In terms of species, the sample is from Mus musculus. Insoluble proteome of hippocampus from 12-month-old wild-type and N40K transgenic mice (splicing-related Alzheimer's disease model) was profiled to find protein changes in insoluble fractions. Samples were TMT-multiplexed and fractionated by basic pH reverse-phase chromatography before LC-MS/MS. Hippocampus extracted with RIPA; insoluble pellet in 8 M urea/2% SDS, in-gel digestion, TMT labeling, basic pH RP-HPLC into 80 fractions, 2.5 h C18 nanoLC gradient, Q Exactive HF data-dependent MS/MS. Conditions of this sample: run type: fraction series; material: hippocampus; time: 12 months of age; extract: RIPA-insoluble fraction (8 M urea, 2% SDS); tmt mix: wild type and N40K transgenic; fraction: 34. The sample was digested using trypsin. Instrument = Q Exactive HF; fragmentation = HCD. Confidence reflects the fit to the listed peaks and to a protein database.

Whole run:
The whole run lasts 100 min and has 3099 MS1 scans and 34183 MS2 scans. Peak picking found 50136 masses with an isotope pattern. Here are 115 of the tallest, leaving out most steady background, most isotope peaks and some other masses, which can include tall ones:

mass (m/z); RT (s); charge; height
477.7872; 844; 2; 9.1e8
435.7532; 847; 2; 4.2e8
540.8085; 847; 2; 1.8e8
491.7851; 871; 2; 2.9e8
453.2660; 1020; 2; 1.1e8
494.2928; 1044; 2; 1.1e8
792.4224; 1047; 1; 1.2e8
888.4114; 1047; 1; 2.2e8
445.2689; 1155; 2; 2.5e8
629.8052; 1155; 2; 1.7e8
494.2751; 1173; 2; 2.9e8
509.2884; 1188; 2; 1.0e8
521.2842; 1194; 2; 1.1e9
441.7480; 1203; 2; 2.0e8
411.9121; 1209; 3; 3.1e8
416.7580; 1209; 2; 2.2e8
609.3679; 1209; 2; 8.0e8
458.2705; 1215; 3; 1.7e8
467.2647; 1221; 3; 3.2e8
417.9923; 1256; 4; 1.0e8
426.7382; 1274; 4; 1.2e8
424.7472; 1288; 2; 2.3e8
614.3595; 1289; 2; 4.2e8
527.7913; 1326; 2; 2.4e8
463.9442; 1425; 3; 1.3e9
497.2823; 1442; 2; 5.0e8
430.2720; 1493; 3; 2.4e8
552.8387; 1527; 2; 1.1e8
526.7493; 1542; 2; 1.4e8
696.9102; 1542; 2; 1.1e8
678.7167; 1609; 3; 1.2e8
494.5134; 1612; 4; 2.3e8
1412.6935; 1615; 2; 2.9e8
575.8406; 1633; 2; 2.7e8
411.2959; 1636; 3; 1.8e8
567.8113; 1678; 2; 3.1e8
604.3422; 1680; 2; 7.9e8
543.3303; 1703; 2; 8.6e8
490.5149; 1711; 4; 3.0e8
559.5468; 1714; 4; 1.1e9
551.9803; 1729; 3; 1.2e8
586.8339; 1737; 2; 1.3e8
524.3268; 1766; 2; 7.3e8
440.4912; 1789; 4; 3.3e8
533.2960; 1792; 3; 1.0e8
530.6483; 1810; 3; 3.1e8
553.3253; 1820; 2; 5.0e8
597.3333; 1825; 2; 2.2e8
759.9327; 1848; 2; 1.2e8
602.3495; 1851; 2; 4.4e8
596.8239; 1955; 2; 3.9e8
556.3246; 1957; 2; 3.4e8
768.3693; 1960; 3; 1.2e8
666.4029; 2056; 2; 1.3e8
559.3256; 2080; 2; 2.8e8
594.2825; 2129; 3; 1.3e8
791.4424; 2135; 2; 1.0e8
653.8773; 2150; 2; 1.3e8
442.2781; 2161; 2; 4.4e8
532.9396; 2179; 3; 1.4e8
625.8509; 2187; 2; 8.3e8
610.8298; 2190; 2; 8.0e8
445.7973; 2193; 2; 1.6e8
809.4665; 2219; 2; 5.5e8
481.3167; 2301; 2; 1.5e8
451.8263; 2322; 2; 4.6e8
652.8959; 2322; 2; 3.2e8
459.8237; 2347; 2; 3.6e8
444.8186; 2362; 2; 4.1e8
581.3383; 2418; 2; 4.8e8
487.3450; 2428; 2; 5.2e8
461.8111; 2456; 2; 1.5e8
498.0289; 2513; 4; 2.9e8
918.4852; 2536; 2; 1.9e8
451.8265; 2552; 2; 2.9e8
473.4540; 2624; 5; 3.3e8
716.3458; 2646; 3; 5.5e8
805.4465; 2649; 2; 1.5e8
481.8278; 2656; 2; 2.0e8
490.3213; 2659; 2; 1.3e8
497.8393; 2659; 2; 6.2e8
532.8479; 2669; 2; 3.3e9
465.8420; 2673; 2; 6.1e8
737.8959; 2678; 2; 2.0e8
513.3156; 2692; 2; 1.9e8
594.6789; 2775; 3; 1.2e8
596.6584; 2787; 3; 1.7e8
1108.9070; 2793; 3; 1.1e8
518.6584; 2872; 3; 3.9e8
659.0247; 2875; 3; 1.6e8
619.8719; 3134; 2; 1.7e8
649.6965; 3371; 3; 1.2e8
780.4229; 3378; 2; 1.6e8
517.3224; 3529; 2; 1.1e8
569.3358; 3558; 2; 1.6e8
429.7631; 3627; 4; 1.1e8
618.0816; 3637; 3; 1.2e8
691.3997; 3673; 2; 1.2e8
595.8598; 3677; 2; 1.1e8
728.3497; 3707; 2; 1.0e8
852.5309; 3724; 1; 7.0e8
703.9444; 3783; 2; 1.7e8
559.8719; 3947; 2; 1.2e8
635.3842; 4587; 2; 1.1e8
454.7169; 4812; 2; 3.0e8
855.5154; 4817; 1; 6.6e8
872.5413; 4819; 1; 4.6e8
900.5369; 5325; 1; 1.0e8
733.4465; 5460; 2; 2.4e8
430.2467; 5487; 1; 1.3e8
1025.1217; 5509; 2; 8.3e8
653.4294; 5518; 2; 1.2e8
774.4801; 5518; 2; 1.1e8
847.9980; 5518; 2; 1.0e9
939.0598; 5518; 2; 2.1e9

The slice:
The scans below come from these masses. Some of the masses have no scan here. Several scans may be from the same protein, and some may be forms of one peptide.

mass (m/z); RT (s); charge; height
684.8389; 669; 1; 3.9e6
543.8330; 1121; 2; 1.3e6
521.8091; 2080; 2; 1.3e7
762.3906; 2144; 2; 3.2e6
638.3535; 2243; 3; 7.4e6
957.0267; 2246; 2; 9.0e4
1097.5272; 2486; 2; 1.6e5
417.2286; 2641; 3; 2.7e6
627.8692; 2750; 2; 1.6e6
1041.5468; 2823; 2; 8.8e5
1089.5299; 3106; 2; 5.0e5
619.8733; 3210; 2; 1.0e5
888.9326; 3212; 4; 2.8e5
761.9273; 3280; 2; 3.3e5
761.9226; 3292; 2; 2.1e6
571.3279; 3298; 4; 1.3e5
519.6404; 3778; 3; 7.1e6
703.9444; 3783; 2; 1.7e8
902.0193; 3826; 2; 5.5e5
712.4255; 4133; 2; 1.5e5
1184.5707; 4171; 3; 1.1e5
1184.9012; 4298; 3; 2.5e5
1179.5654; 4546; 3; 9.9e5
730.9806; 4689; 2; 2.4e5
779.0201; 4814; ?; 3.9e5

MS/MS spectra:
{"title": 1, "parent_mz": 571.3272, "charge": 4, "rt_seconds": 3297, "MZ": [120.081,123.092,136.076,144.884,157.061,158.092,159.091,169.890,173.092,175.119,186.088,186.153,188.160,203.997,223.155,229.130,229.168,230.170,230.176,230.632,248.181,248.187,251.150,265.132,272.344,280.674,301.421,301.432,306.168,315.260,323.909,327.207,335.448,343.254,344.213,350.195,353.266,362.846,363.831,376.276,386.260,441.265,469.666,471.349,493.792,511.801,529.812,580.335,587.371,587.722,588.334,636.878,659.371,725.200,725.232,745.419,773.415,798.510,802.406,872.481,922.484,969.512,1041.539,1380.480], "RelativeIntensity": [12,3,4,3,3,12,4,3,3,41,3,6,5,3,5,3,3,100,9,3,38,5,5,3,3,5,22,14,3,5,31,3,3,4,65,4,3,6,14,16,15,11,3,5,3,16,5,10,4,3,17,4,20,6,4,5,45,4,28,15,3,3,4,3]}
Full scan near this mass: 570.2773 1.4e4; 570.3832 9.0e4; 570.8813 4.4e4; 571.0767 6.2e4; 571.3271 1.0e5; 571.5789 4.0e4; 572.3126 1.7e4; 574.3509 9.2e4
Assignment: (+229.16)-NPFANVHLK(+229.16)PTVTNDR with an M+1 precursor (prob. 0.99)
Source protein: BAR/IMD domain-containing adapter protein 2 (Baiap2, Q8BKX1)
Peak labels: 120.081 -> imm. F; 158.092 -> y1-NH3; 175.119 -> y1; 230.170 -> whole tag; 344.213 -> b1; 441.265 -> b2; 580.335 -> y8++; 588.334 -> b3; 636.878 -> y9++; 659.371 -> b4; 745.419 -> a5; 773.415 -> b5; 802.406 -> y7; 872.481 -> b6

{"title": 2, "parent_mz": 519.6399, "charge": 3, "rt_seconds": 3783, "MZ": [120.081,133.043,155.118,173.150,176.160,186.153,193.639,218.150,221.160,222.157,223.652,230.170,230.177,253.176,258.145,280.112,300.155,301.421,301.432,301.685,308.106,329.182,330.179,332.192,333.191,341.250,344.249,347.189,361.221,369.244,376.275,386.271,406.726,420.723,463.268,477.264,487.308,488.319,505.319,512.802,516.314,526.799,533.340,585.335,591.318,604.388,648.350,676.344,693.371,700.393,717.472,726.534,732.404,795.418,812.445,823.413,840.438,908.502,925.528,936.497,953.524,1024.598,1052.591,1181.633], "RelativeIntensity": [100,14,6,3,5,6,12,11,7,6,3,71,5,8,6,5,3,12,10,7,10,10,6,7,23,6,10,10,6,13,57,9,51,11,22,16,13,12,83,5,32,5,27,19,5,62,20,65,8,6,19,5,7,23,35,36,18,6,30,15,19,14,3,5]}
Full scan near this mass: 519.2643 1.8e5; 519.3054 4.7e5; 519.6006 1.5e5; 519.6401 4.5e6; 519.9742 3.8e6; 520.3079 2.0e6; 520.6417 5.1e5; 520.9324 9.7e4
Assignment: (+229.16)-RFC(+57.02)FLVEK(+229.16) (prob. 0.99)
Source protein: BAR/IMD domain-containing adapter protein 2 (Baiap2, Q8BKX1)
Peak labels: 120.081 -> imm. F; 133.043 -> imm. C(cam); 193.639 -> b1++; 230.170 -> whole tag; 280.112 -> int(FC(+57.02)-CO); 308.106 -> int(FC(+57.02)); 347.189 -> b3++; 376.275 -> y1; 386.271 -> b1; 420.723 -> b4++; 477.264 -> b5++; 487.308 -> y2-H2O; 505.319 -> y2; 516.314 -> b2-NH3; 526.799 -> b6++; 533.340 -> b2; 591.318 -> b7++; 604.388 -> y3; 676.344 -> b3-NH3; 693.371 -> b3; 717.472 -> y4; 812.445 -> a4; 823.413 -> b4-NH3; 840.438 -> b4; 925.528 -> a5; 936.497 -> b5-NH3; 953.524 -> b5; 1024.598 -> a6; 1052.591 -> b6; 1181.633 -> b7

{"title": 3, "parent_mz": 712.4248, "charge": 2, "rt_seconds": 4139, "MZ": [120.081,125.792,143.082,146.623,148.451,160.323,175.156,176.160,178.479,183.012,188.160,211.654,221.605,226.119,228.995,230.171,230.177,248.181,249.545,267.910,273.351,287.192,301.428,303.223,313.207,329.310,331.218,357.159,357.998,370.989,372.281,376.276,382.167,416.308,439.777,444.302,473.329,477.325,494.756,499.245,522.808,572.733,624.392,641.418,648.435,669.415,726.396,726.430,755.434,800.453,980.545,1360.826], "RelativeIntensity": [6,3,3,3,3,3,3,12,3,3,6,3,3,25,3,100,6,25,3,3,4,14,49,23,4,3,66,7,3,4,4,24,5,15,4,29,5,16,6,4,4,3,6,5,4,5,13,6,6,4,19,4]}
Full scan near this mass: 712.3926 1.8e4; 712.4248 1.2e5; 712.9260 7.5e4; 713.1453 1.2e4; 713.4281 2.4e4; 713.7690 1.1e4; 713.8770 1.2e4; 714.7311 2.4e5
Assignment: (+229.16)-TLPQMFTK(+229.16) (prob. 0.99)
Source protein: Protein transport protein Sec24A (Sec24a, Q3U2P1)
Peak labels: 120.081 -> imm. F; 230.171 -> whole tag; 303.223 -> a1; 331.218 -> b1; 357.159 -> int(PQM); 376.276 -> y1; 416.308 -> a2; 444.302 -> b2; 477.325 -> y2; 624.392 -> y3; 641.418 -> a4; 669.415 -> b4; 755.434 -> y4; 800.453 -> b5; 980.545 -> y6

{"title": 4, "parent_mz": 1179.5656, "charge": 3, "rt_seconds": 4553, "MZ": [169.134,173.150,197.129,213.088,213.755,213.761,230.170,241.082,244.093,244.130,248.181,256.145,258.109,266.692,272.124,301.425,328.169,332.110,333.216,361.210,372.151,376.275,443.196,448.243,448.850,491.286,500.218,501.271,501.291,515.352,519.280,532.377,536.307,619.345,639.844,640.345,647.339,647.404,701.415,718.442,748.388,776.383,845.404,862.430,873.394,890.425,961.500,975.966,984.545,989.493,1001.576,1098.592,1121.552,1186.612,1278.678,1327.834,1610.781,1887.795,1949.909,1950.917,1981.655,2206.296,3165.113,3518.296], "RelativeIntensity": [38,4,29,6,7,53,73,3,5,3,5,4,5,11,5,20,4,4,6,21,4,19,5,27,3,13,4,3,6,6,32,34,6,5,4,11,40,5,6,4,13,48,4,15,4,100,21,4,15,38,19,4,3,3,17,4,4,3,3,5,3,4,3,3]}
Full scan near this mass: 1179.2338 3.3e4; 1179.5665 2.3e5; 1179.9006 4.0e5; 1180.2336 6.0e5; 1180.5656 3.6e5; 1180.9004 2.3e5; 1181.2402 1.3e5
Assignment: (+229.16)-MSAQENVPVMN(+0.98)GVAGPDSEDYNPWADRK(+229.16) (prob. 0.55)
Source protein: BAR/IMD domain-containing adapter protein 2 (Baiap2, Q8BKX1), if the peptide is right
Peak labels: 169.134 -> int(VP-CO); 197.129 -> int(VP); 213.088 -> int(PD); 230.170 -> whole tag; 244.093 -> int(EN); 258.109 -> int(QE); 266.692 -> y2++; 272.124 -> int(N(+0.98)GV); 328.169 -> int(PVM); 332.110 -> int(DSE); 333.216 -> a1; 361.210 -> b1; 372.151 -> int(QEN); 376.275 -> y1; 443.196 -> int(PVMN(+0.98)); 448.243 -> b2; 491.286 -> a3; 500.218 -> int(PVMN(+0.98)G); 501.271 -> b3-H2O; 501.291 -> y6++; 515.352 -> y2-NH3; 519.280 -> b3; 532.377 -> y2; 619.345 -> a4; 639.844 -> y8++; 647.339 -> b4; 647.404 -> y3; 701.415 -> y4-NH3; 718.442 -> y4; 748.388 -> a5; 776.383 -> b5; 862.430 -> a6; 873.394 -> b6-NH3; 890.425 -> b6; 961.500 -> a7; 984.545 -> y6-NH3; 989.493 -> b7; 1001.576 -> y6; 1098.592 -> y7-NH3; 1278.678 -> y8; 1949.909 -> y15; 1950.917 -> y15 13C

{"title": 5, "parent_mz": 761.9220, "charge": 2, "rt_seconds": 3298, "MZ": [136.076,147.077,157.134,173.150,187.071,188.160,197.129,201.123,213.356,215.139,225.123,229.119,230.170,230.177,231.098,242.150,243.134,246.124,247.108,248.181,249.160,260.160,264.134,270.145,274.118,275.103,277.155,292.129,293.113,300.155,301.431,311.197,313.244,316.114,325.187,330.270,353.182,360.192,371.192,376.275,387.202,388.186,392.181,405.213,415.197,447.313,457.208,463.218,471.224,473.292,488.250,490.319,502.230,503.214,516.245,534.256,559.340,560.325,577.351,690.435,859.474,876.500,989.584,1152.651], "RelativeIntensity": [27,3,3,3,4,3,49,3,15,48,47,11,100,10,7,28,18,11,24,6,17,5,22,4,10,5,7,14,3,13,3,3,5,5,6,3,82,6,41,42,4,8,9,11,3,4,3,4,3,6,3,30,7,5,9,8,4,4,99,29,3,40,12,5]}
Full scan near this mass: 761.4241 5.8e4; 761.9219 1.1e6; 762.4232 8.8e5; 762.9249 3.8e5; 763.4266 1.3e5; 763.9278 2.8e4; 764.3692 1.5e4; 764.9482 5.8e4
Assignment: ELQYIDAISNK(+229.16) (prob. 0.99)
Source protein: BAR/IMD domain-containing adapter protein 2 (Baiap2, Q8BKX1)
Peak labels: 136.076 -> imm. Y; 187.071 -> int(DA); 201.123 -> int(IS); 215.139 -> a2; 225.123 -> b2-H2O; 229.119 -> int(ID); 230.170 -> whole tag; 242.150 -> int(LQ); 243.134 -> b2; 249.160 -> int(YI-CO); 264.134 -> int(QY-CO); 277.155 -> int(YI); 292.129 -> int(QY); 300.155 -> int(IDA); 353.182 -> b3-H2O; 371.192 -> b3; 376.275 -> y1; 392.181 -> int(YID); 405.213 -> int(LQY); 463.218 -> int(YIDA); 473.292 -> y2-NH3; 490.319 -> y2; 516.245 -> b4-H2O; 534.256 -> b4; 559.340 -> y3-H2O; 560.325 -> y3-NH3; 577.351 -> y3; 690.435 -> y4; 859.474 -> y6-NH3; 876.500 -> y6; 989.584 -> y7; 1152.651 -> y8

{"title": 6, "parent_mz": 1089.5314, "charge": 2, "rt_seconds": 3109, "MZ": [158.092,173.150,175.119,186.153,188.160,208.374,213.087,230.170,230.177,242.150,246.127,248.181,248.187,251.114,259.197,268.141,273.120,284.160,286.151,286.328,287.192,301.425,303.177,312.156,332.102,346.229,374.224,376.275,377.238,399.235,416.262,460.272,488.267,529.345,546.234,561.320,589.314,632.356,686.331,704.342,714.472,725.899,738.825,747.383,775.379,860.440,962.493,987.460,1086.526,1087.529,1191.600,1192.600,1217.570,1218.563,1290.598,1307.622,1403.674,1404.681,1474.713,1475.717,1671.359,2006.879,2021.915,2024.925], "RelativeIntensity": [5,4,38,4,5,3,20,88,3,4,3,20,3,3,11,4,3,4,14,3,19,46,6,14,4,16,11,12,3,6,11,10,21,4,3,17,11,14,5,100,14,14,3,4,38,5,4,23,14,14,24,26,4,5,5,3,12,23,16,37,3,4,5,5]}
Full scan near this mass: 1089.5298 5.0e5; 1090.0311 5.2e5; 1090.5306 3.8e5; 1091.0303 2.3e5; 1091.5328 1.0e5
Assignment: (+229.16)-GSNTDAPDVMTGNC(+57.02)LLQR (prob. 0.99)
Source protein: Rabankyrin-5 (Ankfy1, Q810B6)
Peak labels: 158.092 -> y1-NH3; 175.119 -> y1; 213.087 -> int(PD); 230.170 -> whole tag; 242.150 -> int(LQ); 259.197 -> a1; 273.120 -> int(TGN); 286.151 -> y2-NH3; 287.192 -> b1; 303.177 -> y2; 312.156 -> int(PDV); 332.102 -> int(GNC(+57.02)); 346.229 -> a2; 374.224 -> b2; 399.235 -> y3-NH3; 416.262 -> y3; 460.272 -> a3; 488.267 -> b3; 529.345 -> y4; 561.320 -> a4; 589.314 -> b4; 686.331 -> b5-H2O; 704.342 -> b5; 747.383 -> a6; 775.379 -> b6; 860.440 -> y7; 987.460 -> b8; 1086.526 -> b9; 1087.529 -> b9 13C; 1191.600 -> y10; 1192.600 -> y10 13C; 1217.570 -> b10; 1218.563 -> b10 13C; 1403.674 -> y12; 1474.713 -> y13

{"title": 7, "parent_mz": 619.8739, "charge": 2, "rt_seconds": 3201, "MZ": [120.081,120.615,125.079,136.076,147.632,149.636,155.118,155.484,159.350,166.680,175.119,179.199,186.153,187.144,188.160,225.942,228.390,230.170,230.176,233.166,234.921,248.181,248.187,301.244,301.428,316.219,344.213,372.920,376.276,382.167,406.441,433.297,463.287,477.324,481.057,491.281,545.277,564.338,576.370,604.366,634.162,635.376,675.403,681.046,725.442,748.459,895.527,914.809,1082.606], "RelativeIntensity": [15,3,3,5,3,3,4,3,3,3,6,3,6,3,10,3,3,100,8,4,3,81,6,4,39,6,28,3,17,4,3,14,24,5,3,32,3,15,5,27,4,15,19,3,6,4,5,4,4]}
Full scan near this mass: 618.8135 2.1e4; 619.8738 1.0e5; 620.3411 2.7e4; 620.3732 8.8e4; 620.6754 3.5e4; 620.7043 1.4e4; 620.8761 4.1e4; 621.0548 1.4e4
Assignment: (+229.16)-NFIAMGK(+229.16) (prob. 0.99)
Source protein: BAR/IMD domain-containing adapter protein 2 (Baiap2, Q8BKX1)
Peak labels: 120.081 -> imm. F; 230.170 -> whole tag; 316.219 -> a1; 344.213 -> b1; 376.276 -> y1; 433.297 -> y2; 463.287 -> a2; 491.281 -> b2; 564.338 -> y3; 576.370 -> a3; 604.366 -> b3; 635.376 -> y4; 675.403 -> b4; 748.459 -> y5; 895.527 -> y6

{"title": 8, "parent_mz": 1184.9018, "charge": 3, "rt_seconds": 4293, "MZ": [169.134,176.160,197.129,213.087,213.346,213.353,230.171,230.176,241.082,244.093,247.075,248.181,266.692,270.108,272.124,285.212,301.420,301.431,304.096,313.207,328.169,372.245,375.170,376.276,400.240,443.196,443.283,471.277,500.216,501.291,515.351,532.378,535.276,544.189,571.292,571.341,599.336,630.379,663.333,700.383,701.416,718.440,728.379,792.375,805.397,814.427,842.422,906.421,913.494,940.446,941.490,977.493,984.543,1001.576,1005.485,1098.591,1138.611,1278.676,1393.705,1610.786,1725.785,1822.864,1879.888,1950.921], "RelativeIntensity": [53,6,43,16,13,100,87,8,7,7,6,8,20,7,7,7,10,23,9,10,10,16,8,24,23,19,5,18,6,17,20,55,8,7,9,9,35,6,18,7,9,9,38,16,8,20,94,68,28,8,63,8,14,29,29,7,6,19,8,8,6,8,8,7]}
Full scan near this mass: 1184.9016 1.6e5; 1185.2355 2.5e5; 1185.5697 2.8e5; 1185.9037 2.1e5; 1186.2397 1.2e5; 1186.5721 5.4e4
Assignment: (+229.16)-M(+15.99)SAQENVPVMN(+0.98)GVAGPDSEDYNPWADRK(+229.16) (prob. 0.45); alternatively (+229.16)-M(+15.99)SAQENVPVMNGVAGPDSEDYNPWADRK(+229.16) with an M+1 precursor (prob. 0.05)
Source protein: BAR/IMD domain-containing adapter protein 2 (Baiap2, Q8BKX1), if the peptide is right
Peak labels, taking the likeliest candidate: 230.171 -> whole tag; 266.692 -> y2++; 270.108 -> int(GPD); 272.124 -> int(N(+0.98)GV); 304.096 -> int(MN(+0.98)G); 328.169 -> int(PVM); 376.276 -> y1; 400.240 -> b2-CH4SO; 443.196 -> int(PVMN(+0.98)); 471.277 -> b3-CH4SO; 500.216 -> int(PVMN(+0.98)G); 501.291 -> y6++; 515.351 -> y2-NH3; 532.378 -> y2; 535.276 -> b3; 544.189 -> int(PDSED); 599.336 -> b4-CH4SO; 630.379 -> y3-NH3; 663.333 -> b4; 701.416 -> y4-NH3; 718.440 -> y4; 728.379 -> b5-CH4SO; 792.375 -> b5; 805.397 -> y11++; 842.422 -> b6-CH4SO; 906.421 -> b6; 941.490 -> b7-CH4SO; 977.493 -> a7; 984.543 -> y6-NH3; 1001.576 -> y6; 1005.485 -> b7; 1098.591 -> y7-NH3; 1278.676 -> y8; 1393.705 -> y9

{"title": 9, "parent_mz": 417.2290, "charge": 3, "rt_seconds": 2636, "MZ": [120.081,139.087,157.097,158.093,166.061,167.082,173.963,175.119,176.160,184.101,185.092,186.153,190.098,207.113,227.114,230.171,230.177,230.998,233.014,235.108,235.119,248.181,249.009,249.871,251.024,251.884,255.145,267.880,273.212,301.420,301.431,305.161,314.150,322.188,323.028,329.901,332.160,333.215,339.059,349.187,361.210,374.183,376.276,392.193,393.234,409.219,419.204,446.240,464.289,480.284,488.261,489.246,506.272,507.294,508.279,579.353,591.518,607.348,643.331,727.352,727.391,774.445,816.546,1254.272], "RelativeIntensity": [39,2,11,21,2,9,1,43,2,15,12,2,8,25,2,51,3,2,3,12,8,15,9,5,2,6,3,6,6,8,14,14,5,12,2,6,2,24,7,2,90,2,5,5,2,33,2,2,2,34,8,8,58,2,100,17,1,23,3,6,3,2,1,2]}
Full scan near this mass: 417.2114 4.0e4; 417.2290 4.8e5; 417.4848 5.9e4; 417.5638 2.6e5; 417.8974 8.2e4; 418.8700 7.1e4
Assignment: (+229.16)-MFVHPSFR (prob. 0.99)
Source protein: Protein TANC2 (Tanc2, A2A690)
Peak labels: 120.081 -> imm. F; 157.097 -> int(PS-CO); 158.093 -> y1-NH3; 167.082 -> int(PS-H2O); 175.119 -> y1; 185.092 -> int(PS); 207.113 -> int(SF-CO); 230.171 -> whole tag; 235.108 -> int(SF); 235.119 -> int(HP); 305.161 -> y2-NH3; 314.150 -> int(PSF-H2O); 322.188 -> y2; 332.160 -> int(PSF); 333.215 -> a1; 361.210 -> b1; 392.193 -> y3-NH3; 409.219 -> y3; 480.284 -> a2; 488.261 -> y4-H2O; 489.246 -> y4-NH3; 506.272 -> y4; 508.279 -> b2; 579.353 -> a3; 607.348 -> b3; 643.331 -> y5

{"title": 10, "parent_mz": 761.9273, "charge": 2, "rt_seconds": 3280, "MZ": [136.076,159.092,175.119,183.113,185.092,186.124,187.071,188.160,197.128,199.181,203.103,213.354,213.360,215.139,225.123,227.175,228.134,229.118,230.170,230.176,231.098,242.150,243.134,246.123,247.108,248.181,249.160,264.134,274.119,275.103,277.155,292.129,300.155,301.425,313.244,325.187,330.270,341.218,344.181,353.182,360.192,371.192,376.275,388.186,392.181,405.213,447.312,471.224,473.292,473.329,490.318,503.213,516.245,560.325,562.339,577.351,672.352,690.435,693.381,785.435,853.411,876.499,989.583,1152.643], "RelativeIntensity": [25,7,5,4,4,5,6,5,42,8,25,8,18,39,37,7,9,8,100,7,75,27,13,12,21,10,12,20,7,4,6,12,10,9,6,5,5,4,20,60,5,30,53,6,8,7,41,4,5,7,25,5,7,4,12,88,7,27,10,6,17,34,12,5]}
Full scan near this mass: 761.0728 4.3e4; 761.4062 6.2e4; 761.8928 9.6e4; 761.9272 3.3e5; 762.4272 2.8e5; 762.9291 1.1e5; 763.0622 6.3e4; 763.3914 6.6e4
Same precursor as scan 5 and at about the same time. Shared peaks include that scan's b3, y1, y2, y3, y4, y6, y7 and y8.
Assignment: ELQYIDAISNK(+229.16) (prob. 0.90)
Source protein: BAR/IMD domain-containing adapter protein 2 (Baiap2, Q8BKX1)
Peak labels: 136.076 -> imm. Y; 187.071 -> int(DA); 215.139 -> a2; 225.123 -> b2-H2O; 229.118 -> int(ID); 230.170 -> whole tag; 242.150 -> int(LQ); 243.134 -> b2; 249.160 -> int(YI-CO); 264.134 -> int(QY-CO); 277.155 -> int(YI); 292.129 -> int(QY); 300.155 -> int(IDA); 353.182 -> b3-H2O; 371.192 -> b3; 376.275 -> y1; 392.181 -> int(YID); 405.213 -> int(LQY); 473.292 -> y2-NH3; 490.318 -> y2; 516.245 -> b4-H2O; 560.325 -> y3-NH3; 577.351 -> y3; 690.435 -> y4; 876.499 -> y6; 989.583 -> y7; 1152.643 -> y8

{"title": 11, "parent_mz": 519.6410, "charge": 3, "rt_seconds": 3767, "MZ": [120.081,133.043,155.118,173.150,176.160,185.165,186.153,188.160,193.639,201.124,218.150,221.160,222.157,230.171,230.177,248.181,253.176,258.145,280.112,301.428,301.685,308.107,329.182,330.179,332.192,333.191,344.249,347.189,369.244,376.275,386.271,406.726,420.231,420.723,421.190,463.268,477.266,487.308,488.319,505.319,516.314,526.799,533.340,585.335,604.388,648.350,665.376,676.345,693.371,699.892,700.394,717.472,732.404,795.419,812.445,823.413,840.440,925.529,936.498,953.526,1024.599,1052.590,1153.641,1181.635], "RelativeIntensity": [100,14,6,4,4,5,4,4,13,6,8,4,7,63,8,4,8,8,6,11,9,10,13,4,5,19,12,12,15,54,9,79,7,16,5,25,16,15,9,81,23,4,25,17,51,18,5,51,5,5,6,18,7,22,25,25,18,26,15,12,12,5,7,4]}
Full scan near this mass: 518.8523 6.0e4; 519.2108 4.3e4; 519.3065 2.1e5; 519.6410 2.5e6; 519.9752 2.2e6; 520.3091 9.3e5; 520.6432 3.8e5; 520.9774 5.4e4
Same precursor as scan 2 and at about the same time. Recurring here: scan 2's b5++, b6, b6++, b7, y1, y2, y3 and y4.
Assignment: (+229.16)-RFC(+57.02)FLVEK(+229.16) (prob. 0.99)
Source protein: BAR/IMD domain-containing adapter protein 2 (Baiap2, Q8BKX1)
Peak labels: 120.081 -> imm. F; 133.043 -> imm. C(cam); 193.639 -> b1++; 230.171 -> whole tag; 280.112 -> int(FC(+57.02)-CO); 308.107 -> int(FC(+57.02)); 347.189 -> b3++; 376.275 -> y1; 386.271 -> b1; 420.723 -> b4++; 421.190 -> int(C(+57.02)FL); 477.266 -> b5++; 487.308 -> y2-H2O; 505.319 -> y2; 516.314 -> b2-NH3; 526.799 -> b6++; 533.340 -> b2; 604.388 -> y3; 665.376 -> a3; 676.345 -> b3-NH3; 693.371 -> b3; 717.472 -> y4; 812.445 -> a4; 823.413 -> b4-NH3; 840.440 -> b4; 925.529 -> a5; 936.498 -> b5-NH3; 953.526 -> b5; 1024.599 -> a6; 1052.590 -> b6; 1153.641 -> a7; 1181.635 -> b7

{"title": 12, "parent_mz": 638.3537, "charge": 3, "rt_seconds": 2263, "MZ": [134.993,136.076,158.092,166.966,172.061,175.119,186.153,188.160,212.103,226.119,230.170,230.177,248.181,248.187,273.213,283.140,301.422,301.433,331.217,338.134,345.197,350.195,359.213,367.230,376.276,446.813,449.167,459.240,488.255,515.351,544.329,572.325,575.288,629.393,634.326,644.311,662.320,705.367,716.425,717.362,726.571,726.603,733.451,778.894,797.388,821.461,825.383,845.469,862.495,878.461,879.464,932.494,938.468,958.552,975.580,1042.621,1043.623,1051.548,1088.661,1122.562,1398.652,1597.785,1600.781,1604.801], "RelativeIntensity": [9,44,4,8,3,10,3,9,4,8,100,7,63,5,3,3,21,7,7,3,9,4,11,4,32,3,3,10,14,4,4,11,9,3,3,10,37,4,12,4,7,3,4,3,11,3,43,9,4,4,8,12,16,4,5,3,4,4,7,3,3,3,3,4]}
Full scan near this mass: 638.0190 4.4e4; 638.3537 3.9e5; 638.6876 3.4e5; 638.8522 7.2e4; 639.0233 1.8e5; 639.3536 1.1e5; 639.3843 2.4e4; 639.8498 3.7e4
Assignment: (+229.16)-EESSYLLESNRK(+229.16) (prob. 0.99)
Source protein: Protein RUFY3 (Rufy3, Q9D394)
Peak labels: 136.076 -> imm. Y; 230.170 -> whole tag; 331.217 -> a1; 338.134 -> int(SSY); 359.213 -> b1; 367.230 -> y4++; 376.276 -> y1; 488.255 -> b2; 515.351 -> y2-NH3; 575.288 -> b3; 629.393 -> y3-NH3; 634.326 -> a4; 644.311 -> b4-H2O; 662.320 -> b4; 716.425 -> y4-NH3; 733.451 -> y4; 797.388 -> a5; 825.383 -> b5; 845.469 -> y5-NH3; 862.495 -> y5; 938.468 -> b6; 958.552 -> y6-NH3; 975.580 -> y6; 1051.548 -> b7; 1088.661 -> y7

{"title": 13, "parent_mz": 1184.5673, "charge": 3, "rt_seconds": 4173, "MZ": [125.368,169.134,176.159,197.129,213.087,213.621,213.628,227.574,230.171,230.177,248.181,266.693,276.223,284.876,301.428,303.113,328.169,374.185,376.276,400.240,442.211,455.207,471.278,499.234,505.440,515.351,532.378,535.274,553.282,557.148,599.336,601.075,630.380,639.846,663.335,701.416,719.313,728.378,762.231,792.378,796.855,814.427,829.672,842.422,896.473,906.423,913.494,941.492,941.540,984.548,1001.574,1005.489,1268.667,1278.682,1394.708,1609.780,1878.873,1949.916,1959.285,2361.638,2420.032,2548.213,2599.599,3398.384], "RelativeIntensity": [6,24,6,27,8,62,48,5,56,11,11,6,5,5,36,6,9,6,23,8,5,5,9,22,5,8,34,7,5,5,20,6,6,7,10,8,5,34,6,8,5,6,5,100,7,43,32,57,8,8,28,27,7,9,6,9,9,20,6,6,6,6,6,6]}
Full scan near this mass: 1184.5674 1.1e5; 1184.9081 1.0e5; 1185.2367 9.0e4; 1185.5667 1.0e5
Assignment: (+229.16)-M(+15.99)SAQENVPVMNGVAGPDSEDYNPWADRK(+229.16) (prob. 0.90)
Source protein: BAR/IMD domain-containing adapter protein 2 (Baiap2, Q8BKX1)
Peak labels: 230.171 -> whole tag; 266.693 -> y2++; 303.113 -> int(MNG); 328.169 -> int(PVM); 376.276 -> y1; 400.240 -> b2-CH4SO; 442.211 -> int(PVMN); 471.278 -> b3-CH4SO; 499.234 -> int(PVMNG); 515.351 -> y2-NH3; 532.378 -> y2; 535.274 -> b3; 599.336 -> b4-CH4SO; 630.380 -> y3-NH3; 639.846 -> y8++; 663.335 -> b4; 701.416 -> y4-NH3; 728.378 -> b5-CH4SO; 792.378 -> b5; 842.422 -> b6-CH4SO; 906.423 -> b6; 941.492 -> b7-CH4SO; 984.548 -> y6-NH3; 1001.574 -> y6; 1005.489 -> b7; 1278.682 -> y8; 1609.780 -> y11; 1878.873 -> y14; 1949.916 -> y15

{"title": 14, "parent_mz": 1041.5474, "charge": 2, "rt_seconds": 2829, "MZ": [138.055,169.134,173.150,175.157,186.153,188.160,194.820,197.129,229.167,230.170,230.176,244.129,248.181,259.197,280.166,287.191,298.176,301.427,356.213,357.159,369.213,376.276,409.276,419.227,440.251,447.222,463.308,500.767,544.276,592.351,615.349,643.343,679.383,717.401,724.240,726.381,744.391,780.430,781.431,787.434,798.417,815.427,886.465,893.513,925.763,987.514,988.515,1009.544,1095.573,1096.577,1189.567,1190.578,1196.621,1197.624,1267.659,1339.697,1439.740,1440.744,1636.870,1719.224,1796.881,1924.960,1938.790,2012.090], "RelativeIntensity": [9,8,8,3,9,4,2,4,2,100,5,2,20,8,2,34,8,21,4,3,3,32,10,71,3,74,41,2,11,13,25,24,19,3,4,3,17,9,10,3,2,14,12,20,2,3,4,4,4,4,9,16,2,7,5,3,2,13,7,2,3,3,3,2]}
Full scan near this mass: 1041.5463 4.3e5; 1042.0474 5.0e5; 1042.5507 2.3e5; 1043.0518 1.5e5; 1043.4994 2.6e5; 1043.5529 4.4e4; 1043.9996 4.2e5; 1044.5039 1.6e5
Assignment: (+229.16)-GC(+57.02)PVTAATSDLTSESK(+229.16) (prob. 0.99)
Source protein: Holocytochrome c-type synthase (Hccs, P53702)
Peak labels: 169.134 -> int(PV-CO); 197.129 -> int(PV); 230.170 -> whole tag; 244.129 -> int(TAA); 259.197 -> a1; 280.166 -> int(PVT-H2O); 287.191 -> b1; 298.176 -> int(PVT); 357.159 -> int(C(+57.02)PV); 369.213 -> int(PVTA); 376.276 -> y1; 419.227 -> a2; 440.251 -> int(PVTAA); 447.222 -> b2; 463.308 -> y2; 544.276 -> b3; 592.351 -> y3; 615.349 -> a4; 643.343 -> b4; 679.383 -> y4; 726.381 -> b5-H2O; 744.391 -> b5; 780.430 -> y5; 787.434 -> a6; 815.427 -> b6; 886.465 -> b7; 893.513 -> y6; 987.514 -> b8; 1095.573 -> y8; 1096.577 -> y8 13C; 1189.567 -> b10; 1196.621 -> y9; 1267.659 -> y10; 1439.740 -> y12

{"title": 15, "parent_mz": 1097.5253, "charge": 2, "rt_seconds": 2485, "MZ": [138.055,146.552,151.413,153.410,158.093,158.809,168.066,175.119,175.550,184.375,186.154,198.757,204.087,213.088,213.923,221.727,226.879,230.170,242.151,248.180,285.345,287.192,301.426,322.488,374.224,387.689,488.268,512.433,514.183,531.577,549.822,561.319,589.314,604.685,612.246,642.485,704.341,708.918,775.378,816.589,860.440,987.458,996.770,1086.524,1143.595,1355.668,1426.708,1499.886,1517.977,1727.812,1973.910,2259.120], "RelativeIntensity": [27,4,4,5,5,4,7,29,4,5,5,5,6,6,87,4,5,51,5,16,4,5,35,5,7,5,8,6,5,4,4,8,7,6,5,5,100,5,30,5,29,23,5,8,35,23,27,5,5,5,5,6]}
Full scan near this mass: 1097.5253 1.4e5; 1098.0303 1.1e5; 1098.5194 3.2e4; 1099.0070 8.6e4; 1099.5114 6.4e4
Relative to scan 6, this peptide measures about 15.99 Da heavier. Shared peaks include scan 6's b3, b4, b5, b6, b8, b9, y1 and y7.
Assignment: (+229.16)-GSNTDAPDVM(+15.99)TGNC(+57.02)LLQR (prob. 0.99)
Source protein: Rabankyrin-5 (Ankfy1, Q810B6)
Peak labels: 158.093 -> y1-NH3; 175.119 -> y1; 230.170 -> whole tag; 287.192 -> b1; 374.224 -> b2; 488.268 -> b3; 561.319 -> a4; 589.314 -> b4; 704.341 -> b5; 775.378 -> b6; 860.440 -> y7; 987.458 -> b8; 1086.524 -> b9; 1143.595 -> y10-CH4SO; 1355.668 -> y12-CH4SO; 1426.708 -> y13-CH4SO

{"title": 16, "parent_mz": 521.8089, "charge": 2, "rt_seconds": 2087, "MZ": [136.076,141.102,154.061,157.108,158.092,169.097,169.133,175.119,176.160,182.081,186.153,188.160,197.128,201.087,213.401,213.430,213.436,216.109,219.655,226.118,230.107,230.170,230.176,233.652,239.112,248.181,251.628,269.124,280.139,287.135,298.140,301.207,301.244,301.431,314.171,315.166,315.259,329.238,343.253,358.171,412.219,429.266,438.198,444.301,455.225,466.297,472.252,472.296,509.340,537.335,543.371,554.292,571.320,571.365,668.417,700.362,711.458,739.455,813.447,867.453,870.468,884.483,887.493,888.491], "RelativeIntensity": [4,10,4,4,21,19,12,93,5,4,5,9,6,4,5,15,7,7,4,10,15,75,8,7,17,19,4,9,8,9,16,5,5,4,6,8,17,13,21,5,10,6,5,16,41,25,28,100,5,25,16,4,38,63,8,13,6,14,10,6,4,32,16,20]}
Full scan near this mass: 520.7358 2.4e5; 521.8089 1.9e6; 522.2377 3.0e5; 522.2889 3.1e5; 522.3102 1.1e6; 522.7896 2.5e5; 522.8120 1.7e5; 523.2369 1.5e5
Assignment: (+229.16)-LEVPAER (prob. 0.99)
Source protein: RAS protein activator like 2 (Rasal2, E9PW37)
Peak labels: 141.102 -> int(PA-CO); 157.108 -> y1-H2O; 158.092 -> y1-NH3; 169.097 -> int(PA); 169.133 -> int(VP-CO); 175.119 -> y1; 197.128 -> int(VP); 201.087 -> int(AE); 230.170 -> whole tag; 287.135 -> y2-NH3; 298.140 -> int(PAE); 315.259 -> a1; 343.253 -> b1; 358.171 -> y3-NH3; 444.301 -> a2; 455.225 -> y4-NH3; 472.252 -> y4; 472.296 -> b2; 543.371 -> a3; 554.292 -> y5-NH3; 571.320 -> y5; 571.365 -> b3; 668.417 -> b4; 700.362 -> y6; 711.458 -> a5; 739.455 -> b5

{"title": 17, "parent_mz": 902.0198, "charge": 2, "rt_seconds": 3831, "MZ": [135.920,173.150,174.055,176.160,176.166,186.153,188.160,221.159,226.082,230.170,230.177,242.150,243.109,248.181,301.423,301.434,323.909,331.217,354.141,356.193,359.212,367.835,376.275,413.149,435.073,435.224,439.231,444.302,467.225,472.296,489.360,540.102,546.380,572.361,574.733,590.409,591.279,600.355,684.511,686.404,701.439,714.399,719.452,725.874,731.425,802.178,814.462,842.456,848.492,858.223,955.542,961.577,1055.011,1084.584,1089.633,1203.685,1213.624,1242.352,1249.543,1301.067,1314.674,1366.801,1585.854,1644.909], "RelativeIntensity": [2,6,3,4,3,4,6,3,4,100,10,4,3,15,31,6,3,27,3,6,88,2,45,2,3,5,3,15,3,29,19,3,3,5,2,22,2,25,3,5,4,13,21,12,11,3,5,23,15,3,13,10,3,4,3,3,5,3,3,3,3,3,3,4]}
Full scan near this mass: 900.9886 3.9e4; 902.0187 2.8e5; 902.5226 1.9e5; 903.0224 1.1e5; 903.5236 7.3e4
Assignment: (+229.16)-Q(+0.98)IQNQLEETLK(+229.16) (prob. 0.99)
Source protein: BAR/IMD domain-containing adapter protein 2 (Baiap2, Q8BKX1)
Peak labels: 230.170 -> whole tag; 242.150 -> int(IQ); 243.109 -> int(QN); 331.217 -> a1; 356.193 -> int(IQN); 359.212 -> b1; 376.275 -> y1; 444.302 -> a2; 472.296 -> b2; 489.360 -> y2; 572.361 -> a3; 590.409 -> y3; 600.355 -> b3; 686.404 -> a4; 701.439 -> y4-H2O; 714.399 -> b4; 719.452 -> y4; 814.462 -> a5; 842.456 -> b5; 848.492 -> y5; 955.542 -> b6; 961.577 -> y6; 1084.584 -> b7; 1089.633 -> y7; 1203.685 -> y8; 1213.624 -> b8; 1314.674 -> b9

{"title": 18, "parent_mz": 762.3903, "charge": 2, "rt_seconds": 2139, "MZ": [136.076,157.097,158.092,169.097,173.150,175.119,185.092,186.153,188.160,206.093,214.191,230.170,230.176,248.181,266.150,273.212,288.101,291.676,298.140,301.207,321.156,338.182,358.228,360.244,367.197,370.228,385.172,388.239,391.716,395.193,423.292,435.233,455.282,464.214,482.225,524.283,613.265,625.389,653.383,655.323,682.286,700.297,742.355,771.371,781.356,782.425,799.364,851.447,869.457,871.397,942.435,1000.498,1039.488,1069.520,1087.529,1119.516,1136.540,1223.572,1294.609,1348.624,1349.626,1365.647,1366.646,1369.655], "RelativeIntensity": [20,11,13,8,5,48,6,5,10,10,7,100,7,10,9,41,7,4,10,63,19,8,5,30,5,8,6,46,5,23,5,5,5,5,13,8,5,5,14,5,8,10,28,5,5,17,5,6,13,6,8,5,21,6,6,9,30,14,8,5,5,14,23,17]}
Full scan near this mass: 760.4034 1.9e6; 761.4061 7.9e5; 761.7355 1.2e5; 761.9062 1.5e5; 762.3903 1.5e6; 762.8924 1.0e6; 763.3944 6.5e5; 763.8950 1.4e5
Assignment: (+229.16)-ASPPAESMSVYR (prob. 0.99)
Source protein: Protein TANC2 (Tanc2, A2A690)
Peak labels: 136.076 -> imm. Y; 157.097 -> int(SP-CO); 158.092 -> y1-NH3; 169.097 -> int(PA); 175.119 -> y1; 185.092 -> int(SP); 230.170 -> whole tag; 266.150 -> int(PPA); 273.212 -> a1; 298.140 -> int(PAE); 301.207 -> b1; 321.156 -> y2-NH3; 338.182 -> y2; 360.244 -> a2; 370.228 -> b2-H2O; 385.172 -> int(PAES); 388.239 -> b2; 395.193 -> int(PPAE); 482.225 -> int(PPAES); 524.283 -> y4; 613.265 -> int(PPAESM); 625.389 -> a5; 653.383 -> b5; 655.323 -> y5; 742.355 -> y6; 782.425 -> b6; 851.447 -> b7-H2O; 869.457 -> b7; 871.397 -> y7; 942.435 -> y8; 1000.498 -> b8; 1039.488 -> y9; 1069.520 -> b9-H2O; 1087.529 -> b9; 1119.516 -> y10-NH3; 1136.540 -> y10; 1223.572 -> y11

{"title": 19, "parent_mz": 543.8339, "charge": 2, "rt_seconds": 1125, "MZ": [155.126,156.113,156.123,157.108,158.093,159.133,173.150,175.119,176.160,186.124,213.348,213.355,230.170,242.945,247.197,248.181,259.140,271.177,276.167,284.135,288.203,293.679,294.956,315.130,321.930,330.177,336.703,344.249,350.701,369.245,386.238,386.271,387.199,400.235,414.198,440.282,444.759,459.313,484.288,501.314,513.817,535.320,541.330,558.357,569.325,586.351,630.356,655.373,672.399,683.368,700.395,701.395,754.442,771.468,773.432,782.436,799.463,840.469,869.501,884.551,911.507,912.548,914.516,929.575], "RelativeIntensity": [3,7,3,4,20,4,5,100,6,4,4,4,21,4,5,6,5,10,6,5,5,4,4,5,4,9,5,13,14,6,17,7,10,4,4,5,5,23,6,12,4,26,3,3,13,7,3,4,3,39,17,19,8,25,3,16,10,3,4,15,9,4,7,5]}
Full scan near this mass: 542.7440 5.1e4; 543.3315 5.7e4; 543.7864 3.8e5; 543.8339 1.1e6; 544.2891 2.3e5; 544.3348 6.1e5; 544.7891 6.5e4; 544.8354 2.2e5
Assignment: (+229.16)-RAENVLR (prob. 0.99)
Source protein: RAS protein activator like 2 (Rasal2, E9PW37)
Peak labels: 157.108 -> y1-H2O; 158.093 -> y1-NH3; 175.119 -> y1; 230.170 -> whole tag; 271.177 -> y2-NH3; 288.203 -> y2; 315.130 -> int(AEN); 350.701 -> b4++; 386.271 -> b1; 400.235 -> b5++; 414.198 -> int(AENV); 440.282 -> b2-NH3; 484.288 -> y4-NH3; 501.314 -> y4; 535.320 -> parent-NH3++; 558.357 -> a3; 569.325 -> b3-NH3; 586.351 -> b3; 630.356 -> y5; 672.399 -> a4; 683.368 -> b4-NH3; 700.395 -> b4; 701.395 -> y6; 771.468 -> a5; 782.436 -> b5-NH3; 799.463 -> b5; 884.551 -> a6; 912.548 -> b6

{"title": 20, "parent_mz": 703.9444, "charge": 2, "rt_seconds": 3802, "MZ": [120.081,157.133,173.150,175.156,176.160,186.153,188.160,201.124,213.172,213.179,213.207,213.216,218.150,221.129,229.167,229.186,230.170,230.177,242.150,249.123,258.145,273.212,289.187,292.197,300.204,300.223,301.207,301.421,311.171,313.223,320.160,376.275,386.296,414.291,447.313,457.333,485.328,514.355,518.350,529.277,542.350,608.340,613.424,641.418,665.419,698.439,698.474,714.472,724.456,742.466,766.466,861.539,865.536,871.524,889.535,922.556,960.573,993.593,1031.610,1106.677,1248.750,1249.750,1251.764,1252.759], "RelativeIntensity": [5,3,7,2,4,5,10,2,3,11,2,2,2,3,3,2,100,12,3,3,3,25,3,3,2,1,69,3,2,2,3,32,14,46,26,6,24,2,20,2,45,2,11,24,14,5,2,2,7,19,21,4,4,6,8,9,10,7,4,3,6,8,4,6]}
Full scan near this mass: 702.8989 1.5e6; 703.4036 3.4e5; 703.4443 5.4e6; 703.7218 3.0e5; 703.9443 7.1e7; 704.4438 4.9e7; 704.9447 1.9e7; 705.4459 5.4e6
Assignment: (+229.16)-ALAGVTFAAK(+229.16) (prob. 0.99)
Source protein: BAR/IMD domain-containing adapter protein 2 (Baiap2, Q8BKX1)
Peak labels: 120.081 -> imm. F; 201.124 -> int(VT); 221.129 -> int(TF-CO); 230.170 -> whole tag; 242.150 -> int(LAG); 249.123 -> int(TF); 258.145 -> int(GVT); 273.212 -> a1; 301.207 -> b1; 320.160 -> int(TFA); 376.275 -> y1; 386.296 -> a2; 414.291 -> b2; 447.313 -> y2; 457.333 -> a3; 485.328 -> b3; 514.355 -> a4; 518.350 -> y3; 542.350 -> b4; 613.424 -> a5; 641.418 -> b5; 665.419 -> y4; 714.472 -> a6; 724.456 -> b6-H2O; 742.466 -> b6; 766.466 -> y5; 861.539 -> a7; 865.536 -> y6; 871.524 -> b7-H2O; 889.535 -> b7; 922.556 -> y7; 960.573 -> b8; 993.593 -> y8; 1031.610 -> b9; 1106.677 -> y9

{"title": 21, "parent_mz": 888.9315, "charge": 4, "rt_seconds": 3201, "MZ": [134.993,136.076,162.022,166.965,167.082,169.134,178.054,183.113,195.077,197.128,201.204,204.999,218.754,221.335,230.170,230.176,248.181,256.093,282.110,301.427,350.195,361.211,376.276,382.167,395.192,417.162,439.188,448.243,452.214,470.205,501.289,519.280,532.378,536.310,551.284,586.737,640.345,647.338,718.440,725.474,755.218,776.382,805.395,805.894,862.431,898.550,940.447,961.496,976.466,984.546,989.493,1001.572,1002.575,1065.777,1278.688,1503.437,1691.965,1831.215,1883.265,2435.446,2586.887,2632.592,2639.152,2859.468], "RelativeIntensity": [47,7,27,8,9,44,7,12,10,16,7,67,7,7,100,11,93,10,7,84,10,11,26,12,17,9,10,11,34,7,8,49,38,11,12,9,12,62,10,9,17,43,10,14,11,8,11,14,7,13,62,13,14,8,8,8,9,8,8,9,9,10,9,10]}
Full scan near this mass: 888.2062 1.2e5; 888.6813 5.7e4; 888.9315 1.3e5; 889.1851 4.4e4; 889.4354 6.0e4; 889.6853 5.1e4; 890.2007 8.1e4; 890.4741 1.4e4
Assignment: (+229.16)-MSAQENVPVM(+15.99)NGVAGPDSEDYNPWADRK(+229.16) with an M+1 precursor (prob. 0.45); alternatively (+229.16)-MSAQENVP(+15.99)VMNGVAGPDSEDYNPWADRK(+229.16) with an M+1 precursor (prob. 0.15); alternatively (+229.16)-MSAQENVPVMNGVAGP(+15.99)DSEDYNPWADRK(+229.16) with an M+1 precursor (prob. 0.15); alternatively (+229.16)-MSAQENVPVM(+15.99)N(+0.98)GVAGPDSEDYNPWADRK(+229.16) (prob. 0.10)
Source protein: BAR/IMD domain-containing adapter protein 2 (Baiap2, Q8BKX1)
Peak labels, taking the likeliest candidate: 136.076 -> imm. Y; 230.170 -> whole tag; 361.211 -> b1; 376.276 -> y1; 448.243 -> b2; 470.205 -> int(PWAD); 501.289 -> y6++; 519.280 -> b3; 532.378 -> y2; 647.338 -> b4; 718.440 -> y4; 776.382 -> b5; 805.395 -> y11++; 805.894 -> y11++ 13C; 961.496 -> a7; 984.546 -> y6-NH3; 989.493 -> b7; 1001.572 -> y6; 1002.575 -> y6 13C; 1278.688 -> y8

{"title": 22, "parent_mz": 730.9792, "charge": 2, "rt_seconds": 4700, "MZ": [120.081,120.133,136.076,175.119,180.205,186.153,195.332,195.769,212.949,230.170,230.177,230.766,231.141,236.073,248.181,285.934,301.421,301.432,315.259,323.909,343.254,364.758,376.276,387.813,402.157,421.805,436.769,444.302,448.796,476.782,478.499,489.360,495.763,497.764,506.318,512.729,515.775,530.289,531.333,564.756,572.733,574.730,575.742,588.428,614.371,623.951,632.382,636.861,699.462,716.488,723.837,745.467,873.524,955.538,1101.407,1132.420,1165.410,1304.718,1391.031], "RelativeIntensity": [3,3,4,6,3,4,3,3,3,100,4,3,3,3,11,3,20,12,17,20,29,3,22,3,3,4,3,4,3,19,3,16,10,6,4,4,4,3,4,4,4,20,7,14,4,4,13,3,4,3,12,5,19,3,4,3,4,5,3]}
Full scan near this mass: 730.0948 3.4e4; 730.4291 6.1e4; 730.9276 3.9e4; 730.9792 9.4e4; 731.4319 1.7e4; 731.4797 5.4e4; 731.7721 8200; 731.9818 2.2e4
Assignment: (+229.16)-ITSTLQVLK(+229.16) (prob. 0.99)
Source protein: PDZ domain-containing protein 8 (Pdzd8, B9EJ80)
Peak labels: 230.170 -> whole tag; 315.259 -> a1; 343.254 -> b1; 376.276 -> y1; 444.302 -> b2; 489.360 -> y2; 531.333 -> b3; 588.428 -> y3; 614.371 -> b4-H2O; 632.382 -> b4; 699.462 -> y4-NH3; 716.488 -> y4; 745.467 -> b5; 873.524 -> b6

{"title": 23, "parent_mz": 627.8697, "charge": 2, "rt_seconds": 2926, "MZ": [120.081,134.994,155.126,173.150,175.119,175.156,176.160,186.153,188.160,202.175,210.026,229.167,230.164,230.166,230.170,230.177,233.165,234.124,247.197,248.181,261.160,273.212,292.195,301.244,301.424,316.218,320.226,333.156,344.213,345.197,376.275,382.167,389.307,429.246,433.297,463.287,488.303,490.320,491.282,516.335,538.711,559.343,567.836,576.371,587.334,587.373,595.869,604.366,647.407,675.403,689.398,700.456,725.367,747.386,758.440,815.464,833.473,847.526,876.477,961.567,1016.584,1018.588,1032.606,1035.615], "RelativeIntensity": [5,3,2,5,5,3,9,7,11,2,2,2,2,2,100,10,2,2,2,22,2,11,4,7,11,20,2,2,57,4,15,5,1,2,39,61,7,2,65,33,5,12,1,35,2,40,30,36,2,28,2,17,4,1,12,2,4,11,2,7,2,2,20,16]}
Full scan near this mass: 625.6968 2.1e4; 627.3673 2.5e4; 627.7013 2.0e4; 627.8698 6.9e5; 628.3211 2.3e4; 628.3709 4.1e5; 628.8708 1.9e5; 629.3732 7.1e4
Against scan 7, the neutral mass is about 15.99 Da heavier. Shared peaks include scan 7's b1, b2, b3, b4, y1 and y2.
Assignment: (+229.16)-NFIAM(+15.99)GK(+229.16) (prob. 0.98)
Source protein: BAR/IMD domain-containing adapter protein 2 (Baiap2, Q8BKX1)
Peak labels: 120.081 -> imm. F; 230.170 -> whole tag; 233.165 -> int(FI-CO); 261.160 -> int(FI); 316.218 -> a1; 344.213 -> b1; 376.275 -> y1; 433.297 -> y2; 463.287 -> a2; 491.282 -> b2; 516.335 -> y3-CH4SO; 576.371 -> a3; 587.334 -> b3-NH3; 587.373 -> y4-CH4SO; 595.869 -> parent-CH4SO++; 604.366 -> b3; 647.407 -> a4; 675.403 -> b4; 700.456 -> y5-CH4SO; 758.440 -> b5-CH4SO; 815.464 -> b6-CH4SO; 847.526 -> y6-CH4SO

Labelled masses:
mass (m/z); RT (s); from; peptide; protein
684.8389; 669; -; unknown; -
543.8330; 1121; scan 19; (+229.16)-RAENVLR; Rasal2
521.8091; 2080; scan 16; (+229.16)-LEVPAER; Rasal2
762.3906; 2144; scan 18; (+229.16)-ASPPAESMSVYR; Tanc2
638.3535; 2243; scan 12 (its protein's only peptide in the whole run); (+229.16)-EESSYLLESNRK(+229.16); Rufy3 (rests on one peptide)
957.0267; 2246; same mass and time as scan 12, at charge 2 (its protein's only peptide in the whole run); (+229.16)-EESSYLLESNRK(+229.16); Rufy3 (rests on one peptide)
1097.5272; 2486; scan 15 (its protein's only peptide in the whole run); (+229.16)-GSNTDAPDVM(+15.99)TGNC(+57.02)LLQR; Ankfy1 (rests on one peptide)
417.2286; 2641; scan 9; (+229.16)-MFVHPSFR; Tanc2
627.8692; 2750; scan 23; (+229.16)-NFIAM(+15.99)GK(+229.16); Baiap2
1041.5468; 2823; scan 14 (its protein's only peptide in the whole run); (+229.16)-GC(+57.02)PVTAATSDLTSESK(+229.16); Hccs (rests on one peptide)
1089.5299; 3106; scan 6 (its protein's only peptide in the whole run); (+229.16)-GSNTDAPDVMTGNC(+57.02)LLQR; Ankfy1 (rests on one peptide)
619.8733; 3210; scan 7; (+229.16)-NFIAMGK(+229.16); Baiap2
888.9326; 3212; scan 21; (+229.16)-MSAQENVPVM(+15.99)NGVAGPDSEDYNPWADRK(+229.16) with an M+1 precursor (modification uncertain); Baiap2
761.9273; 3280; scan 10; ELQYIDAISNK(+229.16); Baiap2
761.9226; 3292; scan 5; ELQYIDAISNK(+229.16); Baiap2
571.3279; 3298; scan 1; (+229.16)-NPFANVHLK(+229.16)PTVTNDR with an M+1 precursor; Baiap2
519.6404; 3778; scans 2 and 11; (+229.16)-RFC(+57.02)FLVEK(+229.16); Baiap2
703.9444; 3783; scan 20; (+229.16)-ALAGVTFAAK(+229.16); Baiap2
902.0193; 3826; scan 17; (+229.16)-Q(+0.98)IQNQLEETLK(+229.16); Baiap2
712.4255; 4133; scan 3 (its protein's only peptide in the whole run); (+229.16)-TLPQMFTK(+229.16); Sec24a (rests on one peptide)
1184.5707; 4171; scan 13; (+229.16)-M(+15.99)SAQENVPVMNGVAGPDSEDYNPWADRK(+229.16); Baiap2
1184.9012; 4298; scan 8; (+229.16)-M(+15.99)SAQENVPVMN(+0.98)GVAGPDSEDYNPWADRK(+229.16) (only a guess); Baiap2, if the peptide is right
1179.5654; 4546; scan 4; (+229.16)-MSAQENVPVMN(+0.98)GVAGPDSEDYNPWADRK(+229.16) (uncertain); Baiap2, if the peptide is right
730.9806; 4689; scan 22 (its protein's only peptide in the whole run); (+229.16)-ITSTLQVLK(+229.16); Pdzd8 (rests on one peptide)
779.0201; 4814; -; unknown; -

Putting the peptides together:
- Scans 1, 2, 5, 7, 10, 11, 13, 17, 20, 21 and 23: 7 peptides of BAR/IMD domain-containing adapter protein 2 (Baiap2, Q8BKX1). These scans cover residues 30-36, 41-50, 85-95, 161-171, 193-200, 291-318 and 514-529 of its 535 residues. Scans 4 and 8 may belong here too.
- Scans 9 and 18: 2 peptides of Protein TANC2 (Tanc2, A2A690). These scans cover residues 761-768 and 1548-1559 of its 1994 residues.
- Scans 16 and 19: 2 peptides of RAS protein activator like 2 (Rasal2, E9PW37). These scans cover residues 151-157 and 313-319 of its 1286 residues.